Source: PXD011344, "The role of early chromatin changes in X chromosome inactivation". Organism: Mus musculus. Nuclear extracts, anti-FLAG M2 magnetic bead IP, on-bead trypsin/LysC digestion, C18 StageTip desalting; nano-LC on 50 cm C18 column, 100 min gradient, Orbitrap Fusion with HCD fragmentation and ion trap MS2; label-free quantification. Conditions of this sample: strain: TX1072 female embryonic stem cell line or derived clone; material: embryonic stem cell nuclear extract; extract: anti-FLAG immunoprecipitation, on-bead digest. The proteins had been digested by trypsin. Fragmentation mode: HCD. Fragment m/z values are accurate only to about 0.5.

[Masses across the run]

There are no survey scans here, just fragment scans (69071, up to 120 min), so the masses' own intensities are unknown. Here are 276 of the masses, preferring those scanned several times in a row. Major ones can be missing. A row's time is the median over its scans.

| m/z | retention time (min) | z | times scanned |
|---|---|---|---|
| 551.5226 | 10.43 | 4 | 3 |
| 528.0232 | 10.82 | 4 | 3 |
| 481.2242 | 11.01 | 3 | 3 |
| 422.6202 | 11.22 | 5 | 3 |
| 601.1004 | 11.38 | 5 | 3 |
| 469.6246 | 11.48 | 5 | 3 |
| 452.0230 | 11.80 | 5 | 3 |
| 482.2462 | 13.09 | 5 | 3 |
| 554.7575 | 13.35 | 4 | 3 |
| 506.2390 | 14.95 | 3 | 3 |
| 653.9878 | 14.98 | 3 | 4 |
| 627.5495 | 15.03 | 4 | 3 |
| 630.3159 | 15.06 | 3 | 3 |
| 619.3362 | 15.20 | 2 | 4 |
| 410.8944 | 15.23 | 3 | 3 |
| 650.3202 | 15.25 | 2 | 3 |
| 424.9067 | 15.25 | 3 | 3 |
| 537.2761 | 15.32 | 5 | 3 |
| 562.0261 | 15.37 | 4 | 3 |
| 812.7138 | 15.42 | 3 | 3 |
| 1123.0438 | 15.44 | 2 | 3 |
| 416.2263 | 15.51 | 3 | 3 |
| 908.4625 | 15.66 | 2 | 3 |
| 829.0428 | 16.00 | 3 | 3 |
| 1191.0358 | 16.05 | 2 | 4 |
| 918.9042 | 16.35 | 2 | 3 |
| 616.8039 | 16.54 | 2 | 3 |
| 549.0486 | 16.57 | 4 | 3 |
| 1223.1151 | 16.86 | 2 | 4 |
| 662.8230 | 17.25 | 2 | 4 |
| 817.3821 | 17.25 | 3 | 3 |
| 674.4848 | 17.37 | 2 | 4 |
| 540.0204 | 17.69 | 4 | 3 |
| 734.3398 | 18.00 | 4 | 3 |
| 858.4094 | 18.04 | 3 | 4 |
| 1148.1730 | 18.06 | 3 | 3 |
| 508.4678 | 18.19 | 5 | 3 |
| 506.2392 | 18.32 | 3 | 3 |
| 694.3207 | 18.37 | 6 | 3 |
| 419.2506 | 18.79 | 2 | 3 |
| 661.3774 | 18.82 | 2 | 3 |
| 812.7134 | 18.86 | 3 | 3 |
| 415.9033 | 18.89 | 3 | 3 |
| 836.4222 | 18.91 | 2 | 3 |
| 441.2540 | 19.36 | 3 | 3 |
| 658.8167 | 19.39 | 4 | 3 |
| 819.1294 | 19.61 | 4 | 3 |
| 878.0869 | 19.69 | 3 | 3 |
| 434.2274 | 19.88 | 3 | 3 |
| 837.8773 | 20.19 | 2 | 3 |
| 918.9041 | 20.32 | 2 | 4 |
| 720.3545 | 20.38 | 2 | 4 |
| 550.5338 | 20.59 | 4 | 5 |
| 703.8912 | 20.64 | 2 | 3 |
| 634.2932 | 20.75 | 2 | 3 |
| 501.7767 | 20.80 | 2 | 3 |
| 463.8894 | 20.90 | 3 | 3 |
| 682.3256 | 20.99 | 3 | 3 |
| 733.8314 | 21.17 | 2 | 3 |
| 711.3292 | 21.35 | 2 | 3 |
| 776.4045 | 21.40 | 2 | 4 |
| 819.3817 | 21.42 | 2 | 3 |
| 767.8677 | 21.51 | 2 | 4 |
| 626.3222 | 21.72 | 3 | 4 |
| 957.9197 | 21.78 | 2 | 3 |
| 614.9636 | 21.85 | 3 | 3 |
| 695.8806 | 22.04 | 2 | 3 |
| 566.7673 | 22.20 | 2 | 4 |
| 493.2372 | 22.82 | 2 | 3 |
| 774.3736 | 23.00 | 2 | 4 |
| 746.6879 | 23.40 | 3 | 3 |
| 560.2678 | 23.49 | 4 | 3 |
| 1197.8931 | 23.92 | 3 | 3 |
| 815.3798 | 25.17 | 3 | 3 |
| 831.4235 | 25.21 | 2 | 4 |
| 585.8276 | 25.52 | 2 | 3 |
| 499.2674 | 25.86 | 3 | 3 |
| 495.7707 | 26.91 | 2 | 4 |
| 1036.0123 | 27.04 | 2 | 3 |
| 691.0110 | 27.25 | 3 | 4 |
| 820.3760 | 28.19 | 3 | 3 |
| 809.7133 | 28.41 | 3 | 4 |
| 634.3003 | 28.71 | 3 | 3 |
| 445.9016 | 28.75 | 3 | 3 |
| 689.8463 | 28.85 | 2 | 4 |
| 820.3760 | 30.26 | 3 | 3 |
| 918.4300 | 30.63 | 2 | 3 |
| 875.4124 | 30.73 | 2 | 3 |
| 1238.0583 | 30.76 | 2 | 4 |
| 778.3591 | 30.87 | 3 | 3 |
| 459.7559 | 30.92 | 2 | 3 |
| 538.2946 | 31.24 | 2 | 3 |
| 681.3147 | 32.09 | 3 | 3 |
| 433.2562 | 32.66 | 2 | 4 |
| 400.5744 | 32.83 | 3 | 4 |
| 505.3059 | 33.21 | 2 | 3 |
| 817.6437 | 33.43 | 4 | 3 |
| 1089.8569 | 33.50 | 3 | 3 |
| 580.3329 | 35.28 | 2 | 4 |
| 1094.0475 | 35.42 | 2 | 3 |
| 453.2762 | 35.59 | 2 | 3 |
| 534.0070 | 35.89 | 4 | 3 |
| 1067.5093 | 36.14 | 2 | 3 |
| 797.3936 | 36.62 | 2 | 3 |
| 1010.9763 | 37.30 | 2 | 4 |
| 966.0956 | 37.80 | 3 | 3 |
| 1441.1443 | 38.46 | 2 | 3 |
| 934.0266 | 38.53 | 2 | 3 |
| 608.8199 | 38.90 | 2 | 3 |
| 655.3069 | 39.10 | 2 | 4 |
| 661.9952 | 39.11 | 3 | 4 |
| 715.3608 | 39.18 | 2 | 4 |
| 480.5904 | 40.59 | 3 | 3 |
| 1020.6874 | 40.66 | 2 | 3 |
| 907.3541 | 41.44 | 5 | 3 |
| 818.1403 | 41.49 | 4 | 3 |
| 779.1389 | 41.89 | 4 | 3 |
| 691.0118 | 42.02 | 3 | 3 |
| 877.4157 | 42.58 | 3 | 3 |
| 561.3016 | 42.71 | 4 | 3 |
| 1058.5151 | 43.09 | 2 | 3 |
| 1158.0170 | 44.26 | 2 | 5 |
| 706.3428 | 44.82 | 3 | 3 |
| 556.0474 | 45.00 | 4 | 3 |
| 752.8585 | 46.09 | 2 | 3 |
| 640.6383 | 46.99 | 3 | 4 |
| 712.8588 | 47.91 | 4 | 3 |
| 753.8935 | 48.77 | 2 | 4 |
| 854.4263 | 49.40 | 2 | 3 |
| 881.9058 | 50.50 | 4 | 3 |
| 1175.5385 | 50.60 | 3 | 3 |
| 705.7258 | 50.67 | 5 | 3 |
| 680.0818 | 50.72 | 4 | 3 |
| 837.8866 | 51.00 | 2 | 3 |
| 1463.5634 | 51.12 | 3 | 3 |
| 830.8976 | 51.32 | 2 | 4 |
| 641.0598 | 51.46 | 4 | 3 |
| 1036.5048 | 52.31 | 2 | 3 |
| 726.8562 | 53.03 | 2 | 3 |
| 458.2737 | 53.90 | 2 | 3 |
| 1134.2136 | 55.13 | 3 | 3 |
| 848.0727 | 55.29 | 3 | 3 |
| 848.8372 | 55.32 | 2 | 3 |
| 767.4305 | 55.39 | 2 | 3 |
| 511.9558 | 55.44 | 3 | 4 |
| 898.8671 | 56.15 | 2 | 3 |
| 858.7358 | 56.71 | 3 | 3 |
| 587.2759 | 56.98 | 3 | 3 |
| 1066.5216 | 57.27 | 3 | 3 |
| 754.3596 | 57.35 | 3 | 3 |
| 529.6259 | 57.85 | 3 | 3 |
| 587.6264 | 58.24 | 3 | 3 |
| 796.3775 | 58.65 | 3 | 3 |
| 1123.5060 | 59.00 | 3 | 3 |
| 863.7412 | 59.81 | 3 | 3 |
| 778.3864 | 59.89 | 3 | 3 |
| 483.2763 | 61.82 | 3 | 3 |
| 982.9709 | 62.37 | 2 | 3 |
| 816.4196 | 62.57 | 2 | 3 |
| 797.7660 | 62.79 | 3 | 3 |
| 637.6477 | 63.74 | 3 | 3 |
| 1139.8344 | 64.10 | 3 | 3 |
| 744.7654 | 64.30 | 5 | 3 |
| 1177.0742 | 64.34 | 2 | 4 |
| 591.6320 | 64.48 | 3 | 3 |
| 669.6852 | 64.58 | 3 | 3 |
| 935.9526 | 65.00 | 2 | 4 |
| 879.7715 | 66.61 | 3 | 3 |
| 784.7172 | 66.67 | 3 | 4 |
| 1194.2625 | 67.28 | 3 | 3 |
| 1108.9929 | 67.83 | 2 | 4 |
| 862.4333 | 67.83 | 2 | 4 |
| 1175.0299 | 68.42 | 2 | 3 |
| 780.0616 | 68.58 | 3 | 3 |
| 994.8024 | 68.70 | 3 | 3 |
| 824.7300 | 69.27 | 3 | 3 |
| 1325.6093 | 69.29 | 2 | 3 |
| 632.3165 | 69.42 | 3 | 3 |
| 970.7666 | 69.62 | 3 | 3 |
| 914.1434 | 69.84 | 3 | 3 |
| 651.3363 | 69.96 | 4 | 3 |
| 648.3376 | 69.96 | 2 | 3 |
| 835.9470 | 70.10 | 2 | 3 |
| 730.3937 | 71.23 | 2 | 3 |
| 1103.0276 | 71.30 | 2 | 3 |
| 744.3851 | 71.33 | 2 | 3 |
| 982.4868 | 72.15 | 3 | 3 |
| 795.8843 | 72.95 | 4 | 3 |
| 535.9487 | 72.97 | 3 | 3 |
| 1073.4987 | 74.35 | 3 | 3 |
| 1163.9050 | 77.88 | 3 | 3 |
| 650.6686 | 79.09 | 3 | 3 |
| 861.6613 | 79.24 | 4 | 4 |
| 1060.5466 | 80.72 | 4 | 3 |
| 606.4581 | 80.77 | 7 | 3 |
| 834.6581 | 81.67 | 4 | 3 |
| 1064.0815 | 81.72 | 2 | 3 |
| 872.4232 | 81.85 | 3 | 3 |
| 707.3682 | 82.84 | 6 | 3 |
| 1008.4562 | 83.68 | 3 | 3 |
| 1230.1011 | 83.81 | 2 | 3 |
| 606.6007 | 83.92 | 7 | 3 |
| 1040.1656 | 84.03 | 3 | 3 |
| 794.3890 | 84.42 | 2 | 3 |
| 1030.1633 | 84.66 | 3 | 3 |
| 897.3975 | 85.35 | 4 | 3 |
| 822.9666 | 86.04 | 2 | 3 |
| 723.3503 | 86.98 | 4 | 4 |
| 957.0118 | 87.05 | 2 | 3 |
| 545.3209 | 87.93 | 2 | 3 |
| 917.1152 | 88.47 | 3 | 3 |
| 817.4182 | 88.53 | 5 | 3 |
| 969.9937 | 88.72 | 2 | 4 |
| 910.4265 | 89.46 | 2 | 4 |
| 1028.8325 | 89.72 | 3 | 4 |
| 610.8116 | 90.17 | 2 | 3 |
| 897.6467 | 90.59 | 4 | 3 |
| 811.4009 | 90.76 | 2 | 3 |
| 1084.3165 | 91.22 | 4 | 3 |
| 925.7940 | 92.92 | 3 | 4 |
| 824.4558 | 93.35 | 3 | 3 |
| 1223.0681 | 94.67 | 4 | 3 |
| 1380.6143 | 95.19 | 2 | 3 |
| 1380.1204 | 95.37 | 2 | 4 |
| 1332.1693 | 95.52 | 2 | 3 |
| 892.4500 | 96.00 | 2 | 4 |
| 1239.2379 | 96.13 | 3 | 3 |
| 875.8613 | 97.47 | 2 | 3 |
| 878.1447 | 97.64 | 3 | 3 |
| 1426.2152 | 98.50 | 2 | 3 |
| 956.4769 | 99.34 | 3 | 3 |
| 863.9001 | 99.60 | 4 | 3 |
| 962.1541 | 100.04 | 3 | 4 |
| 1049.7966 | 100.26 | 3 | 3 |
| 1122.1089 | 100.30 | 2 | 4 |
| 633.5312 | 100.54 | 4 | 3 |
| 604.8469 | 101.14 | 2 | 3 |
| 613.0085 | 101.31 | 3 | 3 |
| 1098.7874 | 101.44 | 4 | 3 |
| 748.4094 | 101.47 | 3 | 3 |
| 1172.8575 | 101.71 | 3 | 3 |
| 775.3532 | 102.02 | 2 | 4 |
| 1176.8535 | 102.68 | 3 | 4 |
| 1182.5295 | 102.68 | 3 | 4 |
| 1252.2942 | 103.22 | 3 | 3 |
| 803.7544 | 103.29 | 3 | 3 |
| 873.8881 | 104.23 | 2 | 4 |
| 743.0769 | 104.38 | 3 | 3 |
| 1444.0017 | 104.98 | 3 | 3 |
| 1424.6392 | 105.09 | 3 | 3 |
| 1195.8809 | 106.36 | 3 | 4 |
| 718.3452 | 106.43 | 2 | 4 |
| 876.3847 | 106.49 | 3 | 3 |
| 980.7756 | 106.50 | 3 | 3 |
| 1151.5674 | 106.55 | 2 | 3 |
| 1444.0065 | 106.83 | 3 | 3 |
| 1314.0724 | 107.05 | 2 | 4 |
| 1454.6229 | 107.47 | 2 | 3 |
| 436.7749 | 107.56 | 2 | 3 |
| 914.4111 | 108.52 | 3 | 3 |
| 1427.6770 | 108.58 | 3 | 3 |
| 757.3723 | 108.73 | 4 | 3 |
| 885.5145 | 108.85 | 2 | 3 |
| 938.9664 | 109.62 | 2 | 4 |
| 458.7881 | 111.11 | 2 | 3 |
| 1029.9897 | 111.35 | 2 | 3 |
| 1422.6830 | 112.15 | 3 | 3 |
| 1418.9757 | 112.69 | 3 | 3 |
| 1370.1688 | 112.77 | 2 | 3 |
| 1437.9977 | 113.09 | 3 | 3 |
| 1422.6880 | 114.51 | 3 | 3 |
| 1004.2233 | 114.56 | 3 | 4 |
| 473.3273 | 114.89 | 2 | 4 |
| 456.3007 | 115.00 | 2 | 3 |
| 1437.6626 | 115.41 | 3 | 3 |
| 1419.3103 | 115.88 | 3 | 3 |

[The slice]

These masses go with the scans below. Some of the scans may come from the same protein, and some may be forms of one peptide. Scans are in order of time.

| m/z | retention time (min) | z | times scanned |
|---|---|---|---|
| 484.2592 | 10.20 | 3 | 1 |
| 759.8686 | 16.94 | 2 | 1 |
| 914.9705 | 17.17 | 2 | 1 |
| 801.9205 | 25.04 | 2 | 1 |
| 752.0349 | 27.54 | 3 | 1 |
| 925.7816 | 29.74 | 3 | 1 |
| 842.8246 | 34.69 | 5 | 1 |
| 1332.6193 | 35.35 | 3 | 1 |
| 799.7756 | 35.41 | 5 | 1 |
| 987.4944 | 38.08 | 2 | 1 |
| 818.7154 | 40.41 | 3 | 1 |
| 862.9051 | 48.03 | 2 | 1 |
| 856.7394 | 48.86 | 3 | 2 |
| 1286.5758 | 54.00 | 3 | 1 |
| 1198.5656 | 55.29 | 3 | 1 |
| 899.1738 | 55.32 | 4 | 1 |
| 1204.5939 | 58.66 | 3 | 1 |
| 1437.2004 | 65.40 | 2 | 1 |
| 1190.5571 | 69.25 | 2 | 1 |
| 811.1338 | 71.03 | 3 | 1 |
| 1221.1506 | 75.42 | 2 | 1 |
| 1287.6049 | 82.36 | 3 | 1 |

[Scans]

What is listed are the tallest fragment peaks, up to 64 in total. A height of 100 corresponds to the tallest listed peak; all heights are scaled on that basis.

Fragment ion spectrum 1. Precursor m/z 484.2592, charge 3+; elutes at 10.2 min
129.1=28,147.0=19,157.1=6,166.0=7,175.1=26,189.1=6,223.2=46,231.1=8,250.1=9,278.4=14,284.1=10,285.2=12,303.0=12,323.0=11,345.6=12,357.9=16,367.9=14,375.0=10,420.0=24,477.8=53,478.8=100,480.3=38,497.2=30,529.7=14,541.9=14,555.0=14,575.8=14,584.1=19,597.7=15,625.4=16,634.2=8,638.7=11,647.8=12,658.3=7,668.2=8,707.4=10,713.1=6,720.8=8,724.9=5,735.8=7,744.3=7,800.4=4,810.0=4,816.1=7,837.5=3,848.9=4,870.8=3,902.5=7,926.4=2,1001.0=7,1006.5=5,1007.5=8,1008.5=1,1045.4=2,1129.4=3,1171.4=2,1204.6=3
Call: KRPDKHEDNRR
Reliability: secure, 99%
From: LIM domain only 7 (Lmo7, E9PYF4)
Fragment ions: y7^2 = 477.8 | y3^2 = 223.2 | b4-NH3 = 480.3 | b4 = 497.2 | y1 = 175.1 | y9^2 = 584.1 | b5 = 625.4 | b2 = 285.2 | y5^2 = 345.6 | b10^2 = 638.7 | y2^2 = 166.0 | b6-H2O = 744.3 | y1-H2O = 157.1 | b8 = 1006.5

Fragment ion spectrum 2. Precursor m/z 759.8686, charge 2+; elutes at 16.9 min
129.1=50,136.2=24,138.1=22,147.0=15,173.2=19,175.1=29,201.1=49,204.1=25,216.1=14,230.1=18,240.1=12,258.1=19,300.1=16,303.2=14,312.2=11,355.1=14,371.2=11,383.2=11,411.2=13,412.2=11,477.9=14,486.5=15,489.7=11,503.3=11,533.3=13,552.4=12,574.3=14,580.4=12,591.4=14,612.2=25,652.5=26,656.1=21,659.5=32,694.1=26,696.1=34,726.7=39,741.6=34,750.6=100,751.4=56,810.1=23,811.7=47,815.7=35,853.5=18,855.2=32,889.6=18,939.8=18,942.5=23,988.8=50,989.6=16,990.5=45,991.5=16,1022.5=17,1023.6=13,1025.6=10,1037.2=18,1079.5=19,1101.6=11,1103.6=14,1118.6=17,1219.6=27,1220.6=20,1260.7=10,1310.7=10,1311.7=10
Call: EAVTQTDAEAEAVGK
Reliability: secure, 99%
From: Armadillo repeat containing, X-linked 4 (Armcx4, E9PWM3)
Fragment ions: p-H2O^2 = 750.6 | y1-H2O = 129.1 | b2 = 201.1 | y10 = 990.5 | y12 = 1219.6 | y2 = 204.1 | b6-H2O = 612.2 | y12 13C = 1220.6 | a2 = 173.2 | y9 = 889.6 | y11 = 1118.6 | y10 13C = 991.5 | b3 = 300.1 | y1 = 147.0 | y3 = 303.2 | y6 = 574.3 | y5 = 503.3 | y11-NH3 = 1101.6 | b4-H2O = 383.2

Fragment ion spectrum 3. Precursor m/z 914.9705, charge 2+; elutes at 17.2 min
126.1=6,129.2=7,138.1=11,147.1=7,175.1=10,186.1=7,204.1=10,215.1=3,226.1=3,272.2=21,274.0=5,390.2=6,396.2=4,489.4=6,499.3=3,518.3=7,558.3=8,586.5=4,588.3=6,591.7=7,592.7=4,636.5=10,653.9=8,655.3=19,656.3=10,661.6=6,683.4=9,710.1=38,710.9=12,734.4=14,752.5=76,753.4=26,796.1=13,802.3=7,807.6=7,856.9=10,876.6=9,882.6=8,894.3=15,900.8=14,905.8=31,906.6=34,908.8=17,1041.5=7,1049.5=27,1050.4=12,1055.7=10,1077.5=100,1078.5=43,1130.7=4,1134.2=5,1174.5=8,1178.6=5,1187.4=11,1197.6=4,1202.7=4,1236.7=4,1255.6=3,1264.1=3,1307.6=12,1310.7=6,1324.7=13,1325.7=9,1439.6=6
Call: AYMRNPSSAVPPPAGSVK
Reliability: probable, 90%
From: LIM domain only 7 (Lmo7, E9PYF4)
Fragment ions: b10 = 1077.5 | y8 = 752.5 | b10 13C = 1078.5 | p-H2O^2 = 905.8 | a10 = 1049.5 | y8 13C = 753.4 | y7 = 655.3 | y8-H2O = 734.4 | y14 = 1307.6 | b12^2 or b5 = 636.5 | y7 13C = 656.3 | y6 = 558.3 | b11 = 1174.5 | y1-H2O = 129.2 | y1 = 147.1 | b7-H2O = 802.3 | y4 = 390.2 | b14 = 1439.6

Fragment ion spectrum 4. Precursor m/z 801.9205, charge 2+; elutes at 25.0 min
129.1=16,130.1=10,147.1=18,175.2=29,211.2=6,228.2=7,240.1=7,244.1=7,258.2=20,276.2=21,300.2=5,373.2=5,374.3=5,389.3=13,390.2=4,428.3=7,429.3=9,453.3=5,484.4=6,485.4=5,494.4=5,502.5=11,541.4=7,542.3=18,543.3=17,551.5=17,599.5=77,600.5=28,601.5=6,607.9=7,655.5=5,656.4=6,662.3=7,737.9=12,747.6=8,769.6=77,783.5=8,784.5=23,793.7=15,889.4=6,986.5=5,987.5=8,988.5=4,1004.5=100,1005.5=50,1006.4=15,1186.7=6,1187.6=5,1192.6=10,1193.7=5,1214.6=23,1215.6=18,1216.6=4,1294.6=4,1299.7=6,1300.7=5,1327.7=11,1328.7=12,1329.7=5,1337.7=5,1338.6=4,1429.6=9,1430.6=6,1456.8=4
Call: SRSTTELNDPLIEK
Reliability: secure, 99%
From: LIM domain only 7 (Lmo7, E9PYF4)
Fragment ions: b9 = 1004.5 | y5 = 599.5 | b9 13C = 1005.5 | y5 13C = 600.5 | b11 = 1214.6 | y2 = 276.2 | y2-H2O = 258.2 | y1 = 147.1 | b11 13C = 1215.6 | b10^2 = 551.5 | y1-H2O = 129.1 | y3 = 389.3 | y4 = 502.5 | b12 = 1327.7 | b9-NH3 = 987.5 | b11^2 = 607.9 | b2 = 244.1 | b6 = 662.3 | y4-H2O = 484.4 | b8 = 889.4 | a12 = 1299.7 | a11 = 1186.7 | b9-H2O = 986.5 | y3 13C = 390.2 | b13 = 1456.8 | b9-NH3 13C = 988.5

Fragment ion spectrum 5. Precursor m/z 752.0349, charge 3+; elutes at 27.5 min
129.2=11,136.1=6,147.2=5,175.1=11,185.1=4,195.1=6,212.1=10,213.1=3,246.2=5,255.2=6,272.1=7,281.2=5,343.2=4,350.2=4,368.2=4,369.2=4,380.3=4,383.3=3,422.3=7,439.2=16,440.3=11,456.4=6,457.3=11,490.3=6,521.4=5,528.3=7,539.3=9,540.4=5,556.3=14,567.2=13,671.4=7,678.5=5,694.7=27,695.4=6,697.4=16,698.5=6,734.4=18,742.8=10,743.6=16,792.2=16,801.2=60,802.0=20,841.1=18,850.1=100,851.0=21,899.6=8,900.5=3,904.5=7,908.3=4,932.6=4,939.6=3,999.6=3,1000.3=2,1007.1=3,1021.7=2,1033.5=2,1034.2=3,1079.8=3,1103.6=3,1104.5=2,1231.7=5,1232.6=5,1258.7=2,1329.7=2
Call: NPSSAVPPPAGSVKTS(+79.97)PGSPSPR
Reliability: favoured, 80%
Could also be: anything else (outside chance, 20%)
From: LIM domain only 7 (Lmo7, E9PYF4), if the peptide is right
Fragment ions: y17^2 = 850.1 | y17-H3PO4^2 or y16^2 = 801.2 | y17-H2O^2 = 841.1 | b5-H2O or y4-NH3 = 439.2 | y7 = 697.4 | b6 = 556.3 | y17^3 = 567.2 | y1 = 175.1 | b5 = 457.3 | b2 = 212.1 | b6-NH3 = 539.3 | a6 = 528.3 | y4 = 456.4 | b2-NH3 = 195.1 | y2-NH3 = 255.2 | y7 13C = 698.5 | b3-H2O = 281.2 | b4-H2O = 368.2 | b20-H2O^2 = 939.6 | y22-H3PO4^2 = 1021.7

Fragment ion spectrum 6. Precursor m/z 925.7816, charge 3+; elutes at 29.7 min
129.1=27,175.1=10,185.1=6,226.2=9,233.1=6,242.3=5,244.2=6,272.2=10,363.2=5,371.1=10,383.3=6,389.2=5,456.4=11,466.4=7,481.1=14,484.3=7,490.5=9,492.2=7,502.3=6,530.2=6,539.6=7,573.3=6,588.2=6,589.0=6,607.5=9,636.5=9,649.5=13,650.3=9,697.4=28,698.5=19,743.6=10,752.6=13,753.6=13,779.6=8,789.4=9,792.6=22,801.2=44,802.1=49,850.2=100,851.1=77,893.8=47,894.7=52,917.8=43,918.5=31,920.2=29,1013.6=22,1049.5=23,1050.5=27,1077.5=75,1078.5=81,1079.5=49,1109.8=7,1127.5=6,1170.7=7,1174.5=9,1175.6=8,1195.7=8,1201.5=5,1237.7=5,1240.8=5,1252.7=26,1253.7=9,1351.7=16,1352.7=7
Call: AYMRNPSSAVPPPAGSVKTS(+79.97)PGSPSPR
Reliability: uncertain, 45%
Could also be: AYMRNPSSAVPPPAGS(+79.97)VKTSPGSPSPR (outside chance, 25%); anything else (outside chance, 30%)
The doubt is over which residue is modified.
From: LIM domain only 7 (Lmo7, E9PYF4), if the peptide is right
Fragment ions for the first candidate: y17^2 = 850.2 | y23-H3PO4^2 = 1078.5 | b10 = 1077.5 | y16^2 or y17-H3PO4^2 = 801.2 | p-H2O^3 = 920.2 | y7 = 697.4 | a10 = 1049.5 | b16^2 or y16-H2O^2 = 792.6 | y16-H3PO4^2 or y15^2 = 752.6 | y4 = 456.4 | y1 = 175.1 | y2 = 272.2 | b12^2 or b5 = 636.5 | b11 or y11-H2O = 1174.5 | b10^2 = 539.6 | y23^2 = 1127.5

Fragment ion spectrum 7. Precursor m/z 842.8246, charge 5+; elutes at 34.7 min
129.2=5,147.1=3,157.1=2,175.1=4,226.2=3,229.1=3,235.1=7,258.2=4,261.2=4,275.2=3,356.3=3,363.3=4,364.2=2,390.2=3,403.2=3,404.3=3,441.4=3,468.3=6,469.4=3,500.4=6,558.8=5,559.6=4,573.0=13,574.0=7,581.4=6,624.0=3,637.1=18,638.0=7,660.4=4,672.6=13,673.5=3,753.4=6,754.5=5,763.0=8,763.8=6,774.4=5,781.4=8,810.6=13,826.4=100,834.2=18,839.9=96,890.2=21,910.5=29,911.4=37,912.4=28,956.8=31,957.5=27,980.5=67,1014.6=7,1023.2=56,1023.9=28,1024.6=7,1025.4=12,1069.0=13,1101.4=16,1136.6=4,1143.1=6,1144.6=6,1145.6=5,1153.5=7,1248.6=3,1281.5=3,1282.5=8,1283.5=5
Call: RTPLPSEEPHQASLSSTLQRPSSLSSQQSWSTRAESTR
Reliability: probable, 90%
From: LIM domain only 7 (Lmo7, E9PYF4)
Fragment ions: y27^3 = 980.5 | y28^3 = 1023.2 | y26^3 = 956.8 | b8 = 910.5 | b18-H2O^2 = 957.5 | y24^3 or y8-NH3 = 890.2 | b11^2 = 637.1 | y29^3 = 1069.0 | b12^2 = 672.6 | b10^2 = 573.0 | b7 = 781.4 | b10 = 1144.6 | b4 = 468.3 | a1 = 129.2 | b10 13C = 1145.6 | y1 = 175.1 | y3 = 363.3 | b4 13C = 469.4 | y1-H2O = 157.1

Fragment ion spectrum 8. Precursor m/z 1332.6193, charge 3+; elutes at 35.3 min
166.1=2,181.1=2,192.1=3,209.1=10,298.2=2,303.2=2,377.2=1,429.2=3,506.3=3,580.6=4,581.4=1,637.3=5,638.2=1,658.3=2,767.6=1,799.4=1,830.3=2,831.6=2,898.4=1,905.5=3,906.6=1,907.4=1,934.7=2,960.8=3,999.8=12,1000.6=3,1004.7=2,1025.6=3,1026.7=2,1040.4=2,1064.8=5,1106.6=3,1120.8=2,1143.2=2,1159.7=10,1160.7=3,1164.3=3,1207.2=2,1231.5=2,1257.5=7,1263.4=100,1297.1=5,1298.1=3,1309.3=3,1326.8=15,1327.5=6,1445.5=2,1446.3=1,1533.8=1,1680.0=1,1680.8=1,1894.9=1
Call: AHPAEMPKEDSTTFANREDSVVAETQLASHSPEEQR at M+1
Reliability: outside chance, 30%
Could also be: anything else (favoured, 70%)
From: LIM domain only 7 (Lmo7, E9PYF4), if the peptide is right
Fragment ions: p-H2O^3 = 1326.8 | b2 = 209.1 | b19^2 = 1064.8 | b6 = 637.3 | b5 = 506.3 | y31^3 = 1164.3 | b25^3 = 905.5 | b10 = 1106.6 | y2 = 303.2 | b6 13C = 638.2 | b4 = 377.2

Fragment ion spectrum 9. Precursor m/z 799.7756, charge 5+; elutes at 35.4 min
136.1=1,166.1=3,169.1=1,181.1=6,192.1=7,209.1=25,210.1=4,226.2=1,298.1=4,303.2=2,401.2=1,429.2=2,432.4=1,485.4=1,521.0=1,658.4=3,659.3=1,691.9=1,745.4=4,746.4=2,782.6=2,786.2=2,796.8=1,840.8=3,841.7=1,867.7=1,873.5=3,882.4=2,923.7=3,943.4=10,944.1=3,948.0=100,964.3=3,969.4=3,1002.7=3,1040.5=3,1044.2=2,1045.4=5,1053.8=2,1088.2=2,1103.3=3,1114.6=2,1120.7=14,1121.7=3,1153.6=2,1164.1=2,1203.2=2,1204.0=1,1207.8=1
Call: AHPAEMPKEDSTTFANREDSVVAETQLASHSPEEQR
Reliability: probable, 90%
From: LIM domain only 7 (Lmo7, E9PYF4)
Fragment ions: b26^3 = 948.0 | b2 = 209.1 | y30^3 = 1120.7 | a2 = 181.1 | y6 = 745.4 | y5 = 658.4 | y9 = 1040.5 | y8 = 969.4 | y2 = 303.2 | y10 = 1153.6 | y7 = 882.4 | y6 13C = 746.4 | y5 13C = 659.3

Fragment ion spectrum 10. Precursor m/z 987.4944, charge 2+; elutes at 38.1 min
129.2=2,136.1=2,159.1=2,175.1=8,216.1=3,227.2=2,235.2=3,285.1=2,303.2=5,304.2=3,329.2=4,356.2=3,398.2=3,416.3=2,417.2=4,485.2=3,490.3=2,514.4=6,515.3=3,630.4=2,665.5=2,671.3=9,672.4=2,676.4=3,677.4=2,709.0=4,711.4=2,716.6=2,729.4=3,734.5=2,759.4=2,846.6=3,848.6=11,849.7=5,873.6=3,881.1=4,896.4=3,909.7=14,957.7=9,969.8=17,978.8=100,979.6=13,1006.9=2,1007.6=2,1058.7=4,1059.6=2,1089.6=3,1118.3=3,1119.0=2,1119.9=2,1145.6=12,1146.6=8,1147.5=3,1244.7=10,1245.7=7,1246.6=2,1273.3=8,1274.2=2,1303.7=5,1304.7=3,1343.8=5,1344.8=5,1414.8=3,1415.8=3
Call: GSAQSQAVVSSQN(+0.98)EALLGAR
Reliability: uncertain, 40%
Could also be: GSAQSQAVVSSQ(+0.98)NEALLGAR (outside chance, 20%); GSAQSQAVVSSQNEALLGAR at M+1 (outside chance, 10%); GSAQSQ(+0.98)AVVSSQNEALLGAR (outside chance, 10%); anything else (outside chance, 20%)
From: Armadillo repeat containing, X-linked 4 (Armcx4, E9PWM3), if the peptide is right
Fragment ions for the first candidate: p-H2O^2 = 978.8 | y1 = 175.1 | y3 = 303.2 | b3 = 216.1 | y4-H2O = 398.2 | y4 = 416.3 | b7 = 630.4

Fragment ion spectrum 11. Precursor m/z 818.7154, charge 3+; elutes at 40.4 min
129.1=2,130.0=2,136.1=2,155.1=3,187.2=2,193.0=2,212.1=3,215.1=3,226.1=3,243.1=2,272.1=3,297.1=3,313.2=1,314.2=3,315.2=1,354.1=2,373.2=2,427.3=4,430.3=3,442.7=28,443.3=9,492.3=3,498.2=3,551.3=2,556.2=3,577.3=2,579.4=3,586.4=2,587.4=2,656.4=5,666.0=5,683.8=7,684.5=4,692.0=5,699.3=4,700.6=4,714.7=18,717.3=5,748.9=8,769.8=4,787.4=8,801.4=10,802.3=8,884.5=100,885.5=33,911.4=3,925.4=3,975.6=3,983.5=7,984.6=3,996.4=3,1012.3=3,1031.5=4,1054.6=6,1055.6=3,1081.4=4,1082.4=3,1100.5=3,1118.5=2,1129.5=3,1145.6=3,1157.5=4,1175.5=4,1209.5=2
Call: VDCTGPGSGAEGSGPGAAVPGGSGVGTPR
Reliability: probable, 90%
From: TATA-box binding protein associated factor 4 (Taf4, E9QAP7)
Fragment ions: y10 = 884.5 | y10 13C = 885.5 | y10^2 = 442.7 | y9 = 787.4 | y11 = 983.5 | y12 = 1054.6 | b8 = 717.3 | b8-H2O = 699.3 | b14 = 1175.5 | b12 = 1031.5 | b14-H2O = 1157.5 | y4 = 430.3 | y12 13C = 1055.6 | y11^2 = 492.3 | y11 13C = 984.6 | b2 = 215.1 | b13-H2O = 1100.5 | y2 = 272.1 | b13 = 1118.5 | y3 = 373.2 | y6 = 586.4

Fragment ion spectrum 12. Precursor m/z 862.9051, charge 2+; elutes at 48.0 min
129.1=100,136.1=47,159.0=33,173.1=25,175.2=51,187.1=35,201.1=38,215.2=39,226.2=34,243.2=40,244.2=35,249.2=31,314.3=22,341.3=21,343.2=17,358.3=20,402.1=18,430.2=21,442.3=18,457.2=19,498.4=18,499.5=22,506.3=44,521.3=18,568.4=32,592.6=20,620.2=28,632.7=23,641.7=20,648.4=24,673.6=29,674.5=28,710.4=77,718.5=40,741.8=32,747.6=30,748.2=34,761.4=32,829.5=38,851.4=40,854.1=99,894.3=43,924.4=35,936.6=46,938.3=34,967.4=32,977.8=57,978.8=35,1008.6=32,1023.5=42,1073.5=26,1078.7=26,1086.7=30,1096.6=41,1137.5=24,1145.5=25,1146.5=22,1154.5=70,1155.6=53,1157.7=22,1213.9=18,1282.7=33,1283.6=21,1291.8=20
Call: ELAEKMEMDLTMQR
Reliability: secure, 99%
From: E3 ubiquitin-protein ligase TRIM21 (Trim21, Q62191)
Fragment ions: p-H2O^2 = 854.1 | y9 = 1154.5 | y9 13C = 1155.6 | y1 = 175.2 | y7 = 894.3 | y8 = 1023.5 | b2 = 243.2 | a2 = 215.2 | y10 = 1282.7 | y9-NH3 = 1137.5 | y5 = 648.4 | b3 = 314.3 | y10 13C = 1283.6 | y10^2 = 641.7

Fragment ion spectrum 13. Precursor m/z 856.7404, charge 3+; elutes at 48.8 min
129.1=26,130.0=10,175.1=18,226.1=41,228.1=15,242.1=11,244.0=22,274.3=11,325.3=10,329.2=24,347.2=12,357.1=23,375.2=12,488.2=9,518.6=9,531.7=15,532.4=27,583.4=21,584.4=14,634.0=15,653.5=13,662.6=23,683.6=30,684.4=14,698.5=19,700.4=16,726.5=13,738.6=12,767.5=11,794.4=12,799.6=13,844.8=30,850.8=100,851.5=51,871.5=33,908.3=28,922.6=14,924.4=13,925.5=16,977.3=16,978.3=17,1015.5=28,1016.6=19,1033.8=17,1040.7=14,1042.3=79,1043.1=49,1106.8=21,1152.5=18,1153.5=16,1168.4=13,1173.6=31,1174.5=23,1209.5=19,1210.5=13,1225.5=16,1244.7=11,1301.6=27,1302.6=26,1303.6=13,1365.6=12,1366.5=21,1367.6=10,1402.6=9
Call: (+43.01)-SNLKPDVEHCTGAGTGSPLEEEVR
Reliability: favoured, 70%
Could also be: anything else (outside chance, 30%)
From: RNA-binding protein with multiple splicing 2 (Rbpms2, Q8VC52), if the peptide is right
Fragment ions: p-H2O^3 = 850.8 | y20^2 = 1042.3 | y7 = 871.5 | y11 = 1173.6 | y9 = 1015.5 | y4 or b9^2 = 532.4 | y13 = 1301.6 | y13 13C = 1302.6 | y11 13C = 1174.5 | b13^2 or b6 = 698.5 | y9 13C = 1016.6 | y1 = 175.1 | b2-NH3 = 228.1 | y2 = 274.3 | y12 = 1244.7 | y14 = 1402.6

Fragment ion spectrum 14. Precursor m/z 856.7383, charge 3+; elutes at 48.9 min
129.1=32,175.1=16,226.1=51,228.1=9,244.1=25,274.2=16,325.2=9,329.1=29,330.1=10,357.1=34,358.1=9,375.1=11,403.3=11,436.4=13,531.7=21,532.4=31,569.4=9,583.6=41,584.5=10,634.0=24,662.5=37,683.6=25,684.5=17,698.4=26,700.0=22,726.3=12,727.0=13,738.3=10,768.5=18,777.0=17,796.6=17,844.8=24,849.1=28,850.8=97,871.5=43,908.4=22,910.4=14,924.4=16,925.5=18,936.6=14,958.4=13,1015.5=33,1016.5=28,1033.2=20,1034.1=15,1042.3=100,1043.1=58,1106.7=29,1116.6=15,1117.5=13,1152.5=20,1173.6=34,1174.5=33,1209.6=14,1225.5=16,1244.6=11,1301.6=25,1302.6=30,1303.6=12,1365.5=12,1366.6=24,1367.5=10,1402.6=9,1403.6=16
Call: (+43.01)-SNLKPDVEHCTGAGTGSPLEEEVR
Reliability: favoured, 75%
Could also be: anything else (outside chance, 25%)
From: RNA-binding protein with multiple splicing 2 (Rbpms2, Q8VC52), if the peptide is right
Fragment ions: y20^2 = 1042.3 | p-H2O^3 = 850.8 | y7 = 871.5 | y11 = 1173.6 | y9 = 1015.5 | y4 or b9^2 = 532.4 | b6 or b13^2 = 698.4 | b4^2 = 244.1 | y13 = 1301.6 | b8-H2O = 908.4 | b15-H2O^2 = 768.5 | y1 = 175.1 | y2 = 274.2 | y10 = 1116.6 | y10 13C = 1117.5 | y8 = 958.4 | b14^2 = 727.0 | y3 = 403.3 | y12 = 1244.6 | y14 = 1402.6 | b2-NH3 = 228.1

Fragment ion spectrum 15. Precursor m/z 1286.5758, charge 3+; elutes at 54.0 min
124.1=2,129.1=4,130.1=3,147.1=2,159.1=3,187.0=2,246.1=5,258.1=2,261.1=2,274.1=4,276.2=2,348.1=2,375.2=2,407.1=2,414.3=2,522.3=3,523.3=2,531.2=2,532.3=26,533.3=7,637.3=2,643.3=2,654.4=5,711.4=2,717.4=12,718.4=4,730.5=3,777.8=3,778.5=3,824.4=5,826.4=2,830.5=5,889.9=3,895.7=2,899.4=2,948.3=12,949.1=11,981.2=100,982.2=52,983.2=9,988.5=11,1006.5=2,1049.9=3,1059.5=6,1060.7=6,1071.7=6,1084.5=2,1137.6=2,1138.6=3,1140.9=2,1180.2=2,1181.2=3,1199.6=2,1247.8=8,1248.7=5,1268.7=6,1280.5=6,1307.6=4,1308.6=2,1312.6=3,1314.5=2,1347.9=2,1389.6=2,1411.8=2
Call: SWTGTGDQSDGAAKPGFENQTSDEGSWAGTIGQPSGGSK at M+2
Reliability: favoured, 80%
Could also be: SWTGTGDQSDGAAKPGFEN(+0.98)QTSDEGSWAGTIGQPSGGSK at M+1 (outside chance, 5%); anything else (outside chance, 15%)
A deamidated peptide is hard to tell from a heavier isotope of the unmodified one.
From: Armadillo repeat containing, X-linked 4 (Armcx4, E9PWM3)
Fragment ions for the first candidate: y6 = 532.3 | y8 = 717.4 | y11 = 988.5 | y25^2 = 1247.8 | b5 = 533.3 | y12 = 1059.5 | a2 = 246.1 | y9 = 830.5 | b2 = 274.1 | y8 13C = 718.4 | y1-H2O = 129.1 | b15^2 = 730.5 | imm(W) = 159.1 | y1 = 147.1 | b4-H2O = 414.3 | b3 = 375.2

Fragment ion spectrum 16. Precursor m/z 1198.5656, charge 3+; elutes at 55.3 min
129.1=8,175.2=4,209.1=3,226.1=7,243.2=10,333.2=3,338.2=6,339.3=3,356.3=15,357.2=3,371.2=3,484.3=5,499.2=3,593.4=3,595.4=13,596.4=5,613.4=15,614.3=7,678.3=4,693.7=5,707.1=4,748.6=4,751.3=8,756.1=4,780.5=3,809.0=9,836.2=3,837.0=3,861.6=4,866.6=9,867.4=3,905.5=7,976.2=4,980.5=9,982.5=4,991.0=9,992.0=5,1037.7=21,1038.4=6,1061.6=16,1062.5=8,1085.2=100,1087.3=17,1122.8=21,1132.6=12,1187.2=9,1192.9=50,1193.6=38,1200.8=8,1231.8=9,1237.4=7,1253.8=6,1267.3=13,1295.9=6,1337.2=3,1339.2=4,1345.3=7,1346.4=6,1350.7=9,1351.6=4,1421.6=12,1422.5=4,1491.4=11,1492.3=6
Call: NKLKEPGGGSFRDDDDINDVASMAGVNLSEESAR
Reliability: secure, 99%
From: TATA-box binding protein associated factor 4 (Taf4, E9QAP7)
Fragment ions: p-H2O^3 = 1192.9 | b21^2 = 1122.8 | b19^2 = 1037.7 | b20^2 = 1087.3 | y10 = 1061.6 | b3 = 356.3 | b5 = 613.4 | b24^2 = 1267.3 | b5-H2O = 595.4 | y14 = 1421.6 | y11 = 1132.6 | y29^2 = 1491.4 | b2 = 243.2 | b15^2 = 809.0 | y13 = 1350.7 | b23^2 = 1231.8 | b16^2 or y17-H2O^2 = 866.6 | b18^2 or y19-H2O^2 = 980.5 | b14^2 = 751.3 | y10 13C = 1062.5 | b26^2 = 1345.3 | b5 13C = 614.3 | b2-NH3 = 226.1 | y8 = 905.5 | b3-H2O = 338.2 | b4 = 484.3 | y1 = 175.2 | y13 13C = 1351.6 | y14 13C = 1422.5 | y6 = 678.3 | b3 13C = 357.2 | y3 = 333.2

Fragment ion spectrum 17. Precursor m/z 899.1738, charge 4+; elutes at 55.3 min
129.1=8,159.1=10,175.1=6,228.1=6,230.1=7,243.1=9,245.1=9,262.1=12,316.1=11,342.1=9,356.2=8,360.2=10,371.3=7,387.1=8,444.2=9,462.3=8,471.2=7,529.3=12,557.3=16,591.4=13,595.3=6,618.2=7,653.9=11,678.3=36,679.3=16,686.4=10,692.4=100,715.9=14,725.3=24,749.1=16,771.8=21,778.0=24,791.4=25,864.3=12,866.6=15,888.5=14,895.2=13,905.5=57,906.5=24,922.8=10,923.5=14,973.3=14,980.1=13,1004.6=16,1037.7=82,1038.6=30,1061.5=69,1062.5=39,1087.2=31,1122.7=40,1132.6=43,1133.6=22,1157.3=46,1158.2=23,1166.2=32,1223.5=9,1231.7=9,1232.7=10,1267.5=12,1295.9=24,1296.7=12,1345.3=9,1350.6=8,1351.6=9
Same neutral mass as scan 16, in a different charge state and at about the same time. Shared peaks include that scan's b24^2, b26^2, y1, y6, y8, y10, y11 and y13.
Call: NKLKEPGGGSFRDDDDINDVASMAGVNLSEESAR
Reliability: secure, 99%
From: TATA-box binding protein associated factor 4 (Taf4, E9QAP7)
Fragment ions: b19^3 or b6-H2O = 692.4 | b19^2 or y30^3 = 1037.7 | y10 = 1061.5 | y8 = 905.5 | b22-H2O^2 = 1157.3 | y11 = 1132.6 | b21^2 = 1122.7 | y10 13C = 1062.5 | y6 = 678.3 | b22^2 = 1166.2 | b20^2 = 1087.2 | y7 = 791.4 | b25^2 = 1295.9 | b20^3 = 725.3 | b22^3 = 778.0 | y8 13C = 906.5 | y11 13C = 1133.6 | y9 = 1004.6 | y6 13C = 679.3 | b16^2 or y17-H2O^2 = 866.6 | y8-NH3 = 888.5 | y5 = 591.4 | b18^2 = 980.1 | b24^2 = 1267.5 | b25^3 or b9-NH3 = 864.3 | b18^3 = 653.9 | y3-NH3 = 316.1 | b17^2 or y18-H2O^2 = 922.8 | y4-H2O = 444.2 | b2 = 243.1 | b26^2 = 1345.3 | y4 = 462.3 | y13 = 1350.6 | b3 = 356.2 | y2-H2O = 228.1 | b5-H2O = 595.3 | y1 = 175.1

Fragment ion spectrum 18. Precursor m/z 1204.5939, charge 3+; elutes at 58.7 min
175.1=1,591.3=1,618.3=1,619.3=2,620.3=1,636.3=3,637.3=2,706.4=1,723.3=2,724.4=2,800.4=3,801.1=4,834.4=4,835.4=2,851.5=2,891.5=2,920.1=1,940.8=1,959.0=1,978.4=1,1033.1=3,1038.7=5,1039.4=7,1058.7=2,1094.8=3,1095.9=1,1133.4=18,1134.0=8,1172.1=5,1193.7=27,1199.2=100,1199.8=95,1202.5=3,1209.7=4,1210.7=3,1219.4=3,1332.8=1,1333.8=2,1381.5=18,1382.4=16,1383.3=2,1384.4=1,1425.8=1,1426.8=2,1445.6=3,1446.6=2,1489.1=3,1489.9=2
Call: QSPWHSQPAGVYASSSVQDFSRPPPQLLSTSNR
Reliability: probable, 90%
From: LIM domain only 7 (Lmo7, E9PYF4)
Fragment ions: y26^2 = 1381.5 | y31^3 = 1133.4 | y29^3 = 1038.7 | y11 = 1209.7 | y14^2 = 800.4 | b5 = 636.3 | y28^2 = 1489.1 | y11 13C = 1210.7 | b22^2 = 1202.5 | y22^2 = 1219.4 | y27^2 = 1445.6 | b5-NH3 = 619.3 | y19^2 = 1058.7

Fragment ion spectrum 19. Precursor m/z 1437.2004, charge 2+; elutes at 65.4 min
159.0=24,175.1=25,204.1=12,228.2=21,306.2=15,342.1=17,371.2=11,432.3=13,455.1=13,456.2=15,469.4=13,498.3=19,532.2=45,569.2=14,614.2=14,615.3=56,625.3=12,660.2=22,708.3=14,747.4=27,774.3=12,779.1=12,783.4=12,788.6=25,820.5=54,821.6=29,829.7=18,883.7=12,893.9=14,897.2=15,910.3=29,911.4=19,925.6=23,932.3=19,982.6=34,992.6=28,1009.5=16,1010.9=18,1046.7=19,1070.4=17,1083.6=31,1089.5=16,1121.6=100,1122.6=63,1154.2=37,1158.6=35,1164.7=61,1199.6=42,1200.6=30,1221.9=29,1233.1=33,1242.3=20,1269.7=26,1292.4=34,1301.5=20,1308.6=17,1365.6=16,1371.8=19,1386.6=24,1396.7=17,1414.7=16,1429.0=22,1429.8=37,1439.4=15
Call: NLNIINTHAYNQPEELVYSQPEMR
Reliability: secure, 98%
From: Tyrosine-protein phosphatase non-receptor type 14 (Ptpn14, Q62130)
Fragment ions: y4 = 532.2 | b17^2 = 982.6 | y7 = 910.3 | y6 = 747.4 | y1 = 175.1 | p-NH3^2 = 1429.0 | y5 = 660.2 | b2 = 228.2 | y7 13C = 911.4 | b3 = 342.1 | b12 = 1396.7 | y8 = 1009.5 | y2 = 306.2 | b4 = 455.1 | b7 = 783.4

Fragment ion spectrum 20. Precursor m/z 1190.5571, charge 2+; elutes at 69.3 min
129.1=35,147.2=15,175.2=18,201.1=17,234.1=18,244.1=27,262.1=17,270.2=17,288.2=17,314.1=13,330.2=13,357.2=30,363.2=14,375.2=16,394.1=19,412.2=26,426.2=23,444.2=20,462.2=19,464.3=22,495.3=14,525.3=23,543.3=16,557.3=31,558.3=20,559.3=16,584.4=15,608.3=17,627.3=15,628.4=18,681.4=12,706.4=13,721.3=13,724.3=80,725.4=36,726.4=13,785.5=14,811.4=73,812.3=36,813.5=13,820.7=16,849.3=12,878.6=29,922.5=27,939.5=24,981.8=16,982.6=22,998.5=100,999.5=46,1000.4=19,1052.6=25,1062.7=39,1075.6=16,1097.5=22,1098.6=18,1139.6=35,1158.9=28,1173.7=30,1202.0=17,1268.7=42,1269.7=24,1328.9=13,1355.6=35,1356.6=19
Call: SSSLSVTTDFSESLQSPYTESK
Reliability: secure, 99%
From: LIM domain only 7 (Lmo7, E9PYF4)
Fragment ions: y6 = 724.3 | y7 = 811.4 | y11 = 1268.7 | y7 13C = 812.3 | y6 13C = 725.4 | y12 = 1355.6 | y10 = 1139.6 | y1-H2O = 129.1 | b4-H2O = 357.2 | y8-NH3 = 922.5 | b3-H2O = 244.1 | y9 = 1052.6 | y11 13C = 1269.7 | y8 = 939.5 | y4 = 464.3 | b5-H2O = 444.2 | b5 = 462.2 | y12 13C = 1356.6 | y2 or a3 = 234.1 | b2 = 175.2 | b3 = 262.1 | b4 = 375.2 | b6-H2O = 543.3 | y5 = 627.3 | y1 = 147.2 | y3 = 363.2 | y6-H2O = 706.4

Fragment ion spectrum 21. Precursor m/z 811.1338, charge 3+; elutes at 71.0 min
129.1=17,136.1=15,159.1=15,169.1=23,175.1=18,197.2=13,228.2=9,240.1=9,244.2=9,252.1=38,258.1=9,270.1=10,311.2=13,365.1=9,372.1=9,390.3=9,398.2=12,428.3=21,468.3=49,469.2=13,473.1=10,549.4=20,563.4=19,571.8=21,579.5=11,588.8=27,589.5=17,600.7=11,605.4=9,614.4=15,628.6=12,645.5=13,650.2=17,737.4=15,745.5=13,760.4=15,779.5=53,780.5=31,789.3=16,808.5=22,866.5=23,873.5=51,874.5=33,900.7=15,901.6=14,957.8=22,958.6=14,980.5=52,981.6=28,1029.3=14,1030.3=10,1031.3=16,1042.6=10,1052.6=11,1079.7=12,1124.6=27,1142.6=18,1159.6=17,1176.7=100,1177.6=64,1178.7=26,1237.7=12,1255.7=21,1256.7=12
Call: LAIHNPNLPATLPVNSPTLPPVR
Reliability: secure, 99%
From: Krueppel-like factor 5 (Klf5, Q9Z0Z7)
Fragment ions: y11 = 1176.7 | y11 13C = 1177.6 | y7 = 779.5 | y9 = 980.5 | b8 = 873.5 | y4 = 468.3 | b8 13C = 874.5 | y7 13C = 780.5 | y9 13C = 981.6 | b11-H2O or y21^2 = 1124.6 | y11^2 = 588.8 | y8 = 866.5 | b12 = 1255.7 | b11^2 = 571.8 | b5 = 549.4 | b11 = 1142.6 | y1 = 175.1 | y22^2 or y11-NH3 = 1159.6 | b20^2 = 1031.3 | b7 = 760.4 | y12^2 = 645.5 | y4 13C = 469.2 | y10 or b21^2 = 1079.7 | b12 13C = 1256.7 | b12^2 = 628.6 | b12-H2O = 1237.7 | y7^2 = 390.3

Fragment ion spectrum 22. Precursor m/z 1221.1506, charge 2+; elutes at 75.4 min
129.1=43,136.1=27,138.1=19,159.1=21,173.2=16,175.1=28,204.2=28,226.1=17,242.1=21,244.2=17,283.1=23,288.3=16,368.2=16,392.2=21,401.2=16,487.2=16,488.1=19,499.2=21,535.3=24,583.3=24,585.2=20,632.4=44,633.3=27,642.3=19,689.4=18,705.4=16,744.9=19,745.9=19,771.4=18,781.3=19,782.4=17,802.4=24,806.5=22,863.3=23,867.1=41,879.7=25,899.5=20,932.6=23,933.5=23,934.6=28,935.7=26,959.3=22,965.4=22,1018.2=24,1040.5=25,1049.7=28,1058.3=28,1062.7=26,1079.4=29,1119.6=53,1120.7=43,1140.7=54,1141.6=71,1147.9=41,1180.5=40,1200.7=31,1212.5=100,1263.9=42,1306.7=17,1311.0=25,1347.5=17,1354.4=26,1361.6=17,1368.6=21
Call: KEAELAEKNQALQELISELER
Reliability: probable, 90%
From: E3 ubiquitin-protein ligase TRIM21 (Trim21, Q62191)
Fragment ions: b10 = 1141.6 | y1 = 175.1 | b8 = 899.5 | b6 = 642.3 | b7 = 771.4

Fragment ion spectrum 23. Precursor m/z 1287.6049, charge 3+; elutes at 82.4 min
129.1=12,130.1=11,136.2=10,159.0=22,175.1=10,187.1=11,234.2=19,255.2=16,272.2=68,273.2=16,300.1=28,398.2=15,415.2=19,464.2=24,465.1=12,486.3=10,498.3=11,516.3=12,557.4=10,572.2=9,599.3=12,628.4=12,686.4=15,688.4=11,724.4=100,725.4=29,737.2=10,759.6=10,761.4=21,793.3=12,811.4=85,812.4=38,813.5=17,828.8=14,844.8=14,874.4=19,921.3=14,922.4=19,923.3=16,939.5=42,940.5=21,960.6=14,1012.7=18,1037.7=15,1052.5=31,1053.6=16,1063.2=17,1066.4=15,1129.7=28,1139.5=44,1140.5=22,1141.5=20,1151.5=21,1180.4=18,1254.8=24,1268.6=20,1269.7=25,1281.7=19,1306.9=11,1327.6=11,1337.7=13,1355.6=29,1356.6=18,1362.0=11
Against scan 20, this peptide measures about 1480.69 Da heavier. Recurring here: scan 20's y4, y6, y7, y8, y9, y10, y11 and y12.
Call: WIDTTSGIYNSDKSSSLSVTTDFSESLQSPYTESK
Reliability: secure, 99%
From: LIM domain only 7 (Lmo7, E9PYF4)
Fragment ions: y6 = 724.4 | y7 = 811.4 | a2 = 272.2 | y10 = 1139.5 | y8 = 939.5 | y7 13C = 812.4 | y9 = 1052.5 | y12 = 1355.6 | y6 13C = 725.4 | b2 = 300.1 | y4 = 464.2 | y23^2 = 1254.8 | imm(W) = 159.0 | y10 13C = 1140.5 | b10 = 1151.5 | y8 13C = 940.5 | b7 = 761.4 | y11 = 1268.6 | b8 = 874.4 | y2 = 234.2 | b3 = 415.2 | p-H2O^3 = 1281.7 | y12 13C = 1356.6 | b22^2 = 1180.4 | b19-H2O^2 = 1012.7 | b20-H2O^2 = 1063.2 | y9 13C = 1053.6 | y12-H2O = 1337.7 | y1-H2O = 129.1 | b4 = 516.3 | b5-H2O = 599.3 | b4-H2O = 498.3 | imm(Y) = 136.2

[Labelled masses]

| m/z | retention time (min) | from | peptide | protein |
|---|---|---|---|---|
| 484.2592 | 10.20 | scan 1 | KRPDKHEDNRR | Lmo7 |
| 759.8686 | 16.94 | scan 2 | EAVTQTDAEAEAVGK | Armcx4 |
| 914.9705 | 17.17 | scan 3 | AYMRNPSSAVPPPAGSVK | Lmo7 |
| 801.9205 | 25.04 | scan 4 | SRSTTELNDPLIEK | Lmo7 |
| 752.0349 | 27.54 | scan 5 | NPSSAVPPPAGSVKTS(+79.97)PGSPSPR (uncertain) | Lmo7, if the peptide is right |
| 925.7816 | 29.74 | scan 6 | AYMRNPSSAVPPPAGSVKTS(+79.97)PGSPSPR (only a guess) | Lmo7, if the peptide is right |
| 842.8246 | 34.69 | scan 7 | RTPLPSEEPHQASLSSTLQRPSSLSSQQSWSTRAESTR | Lmo7 |
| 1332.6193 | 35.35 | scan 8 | AHPAEMPKEDSTTFANREDSVVAETQLASHSPEEQR at M+1 (only a guess) | Lmo7, if the peptide is right |
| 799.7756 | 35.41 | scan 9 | AHPAEMPKEDSTTFANREDSVVAETQLASHSPEEQR | Lmo7 |
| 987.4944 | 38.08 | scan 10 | GSAQSQAVVSSQN(+0.98)EALLGAR (only a guess) | Armcx4, if the peptide is right |
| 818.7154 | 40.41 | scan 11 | VDCTGPGSGAEGSGPGAAVPGGSGVGTPR | Taf4 |
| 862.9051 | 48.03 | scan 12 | ELAEKMEMDLTMQR | Trim21 |
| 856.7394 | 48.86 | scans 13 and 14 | (+43.01)-SNLKPDVEHCTGAGTGSPLEEEVR (uncertain) | Rbpms2, if the peptide is right |
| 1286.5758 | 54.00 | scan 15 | SWTGTGDQSDGAAKPGFENQTSDEGSWAGTIGQPSGGSK at M+2 (uncertain) | Armcx4 |
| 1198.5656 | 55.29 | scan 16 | NKLKEPGGGSFRDDDDINDVASMAGVNLSEESAR | Taf4 |
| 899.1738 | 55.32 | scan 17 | NKLKEPGGGSFRDDDDINDVASMAGVNLSEESAR | Taf4 |
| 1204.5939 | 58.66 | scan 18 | QSPWHSQPAGVYASSSVQDFSRPPPQLLSTSNR | Lmo7 |
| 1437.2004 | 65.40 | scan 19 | NLNIINTHAYNQPEELVYSQPEMR | Ptpn14 |
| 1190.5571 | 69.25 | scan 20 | SSSLSVTTDFSESLQSPYTESK | Lmo7 |
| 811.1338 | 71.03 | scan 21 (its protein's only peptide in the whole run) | LAIHNPNLPATLPVNSPTLPPVR | Klf5 (rests on one peptide) |
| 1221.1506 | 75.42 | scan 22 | KEAELAEKNQALQELISELER | Trim21 |
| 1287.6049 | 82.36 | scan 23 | WIDTTSGIYNSDKSSSLSVTTDFSESLQSPYTESK | Lmo7 |

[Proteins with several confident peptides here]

- Scans 1, 3, 4, 7, 9, 18, 20 and 23: 8 peptides of LIM domain only 7 (Lmo7, E9PYF4). These scans cover residues 279-289, 783-818, 849-886, 1128-1162, 1444-1457 and 1547-1597 of its 1699 residues. Scans 5, 6 and 8 may belong here too.
- Scans 2 and 15: 2 peptides of Armadillo repeat containing, X-linked 4 (Armcx4, E9PWM3). These scans cover residues 148-162 and 1243-1281 of its 2356 residues. Scan 10 may belong here too.
- Scans 11, 16 and 17: 2 peptides of TATA-box binding protein associated factor 4 (Taf4, E9QAP7). These scans cover residues 775-808 and 977-1005 of its 1042 residues.
- Scans 12 and 22: 2 peptides of E3 ubiquitin-protein ligase TRIM21 (Trim21, Q62191). These scans cover residues 155-168 and 218-238 of its 470 residues.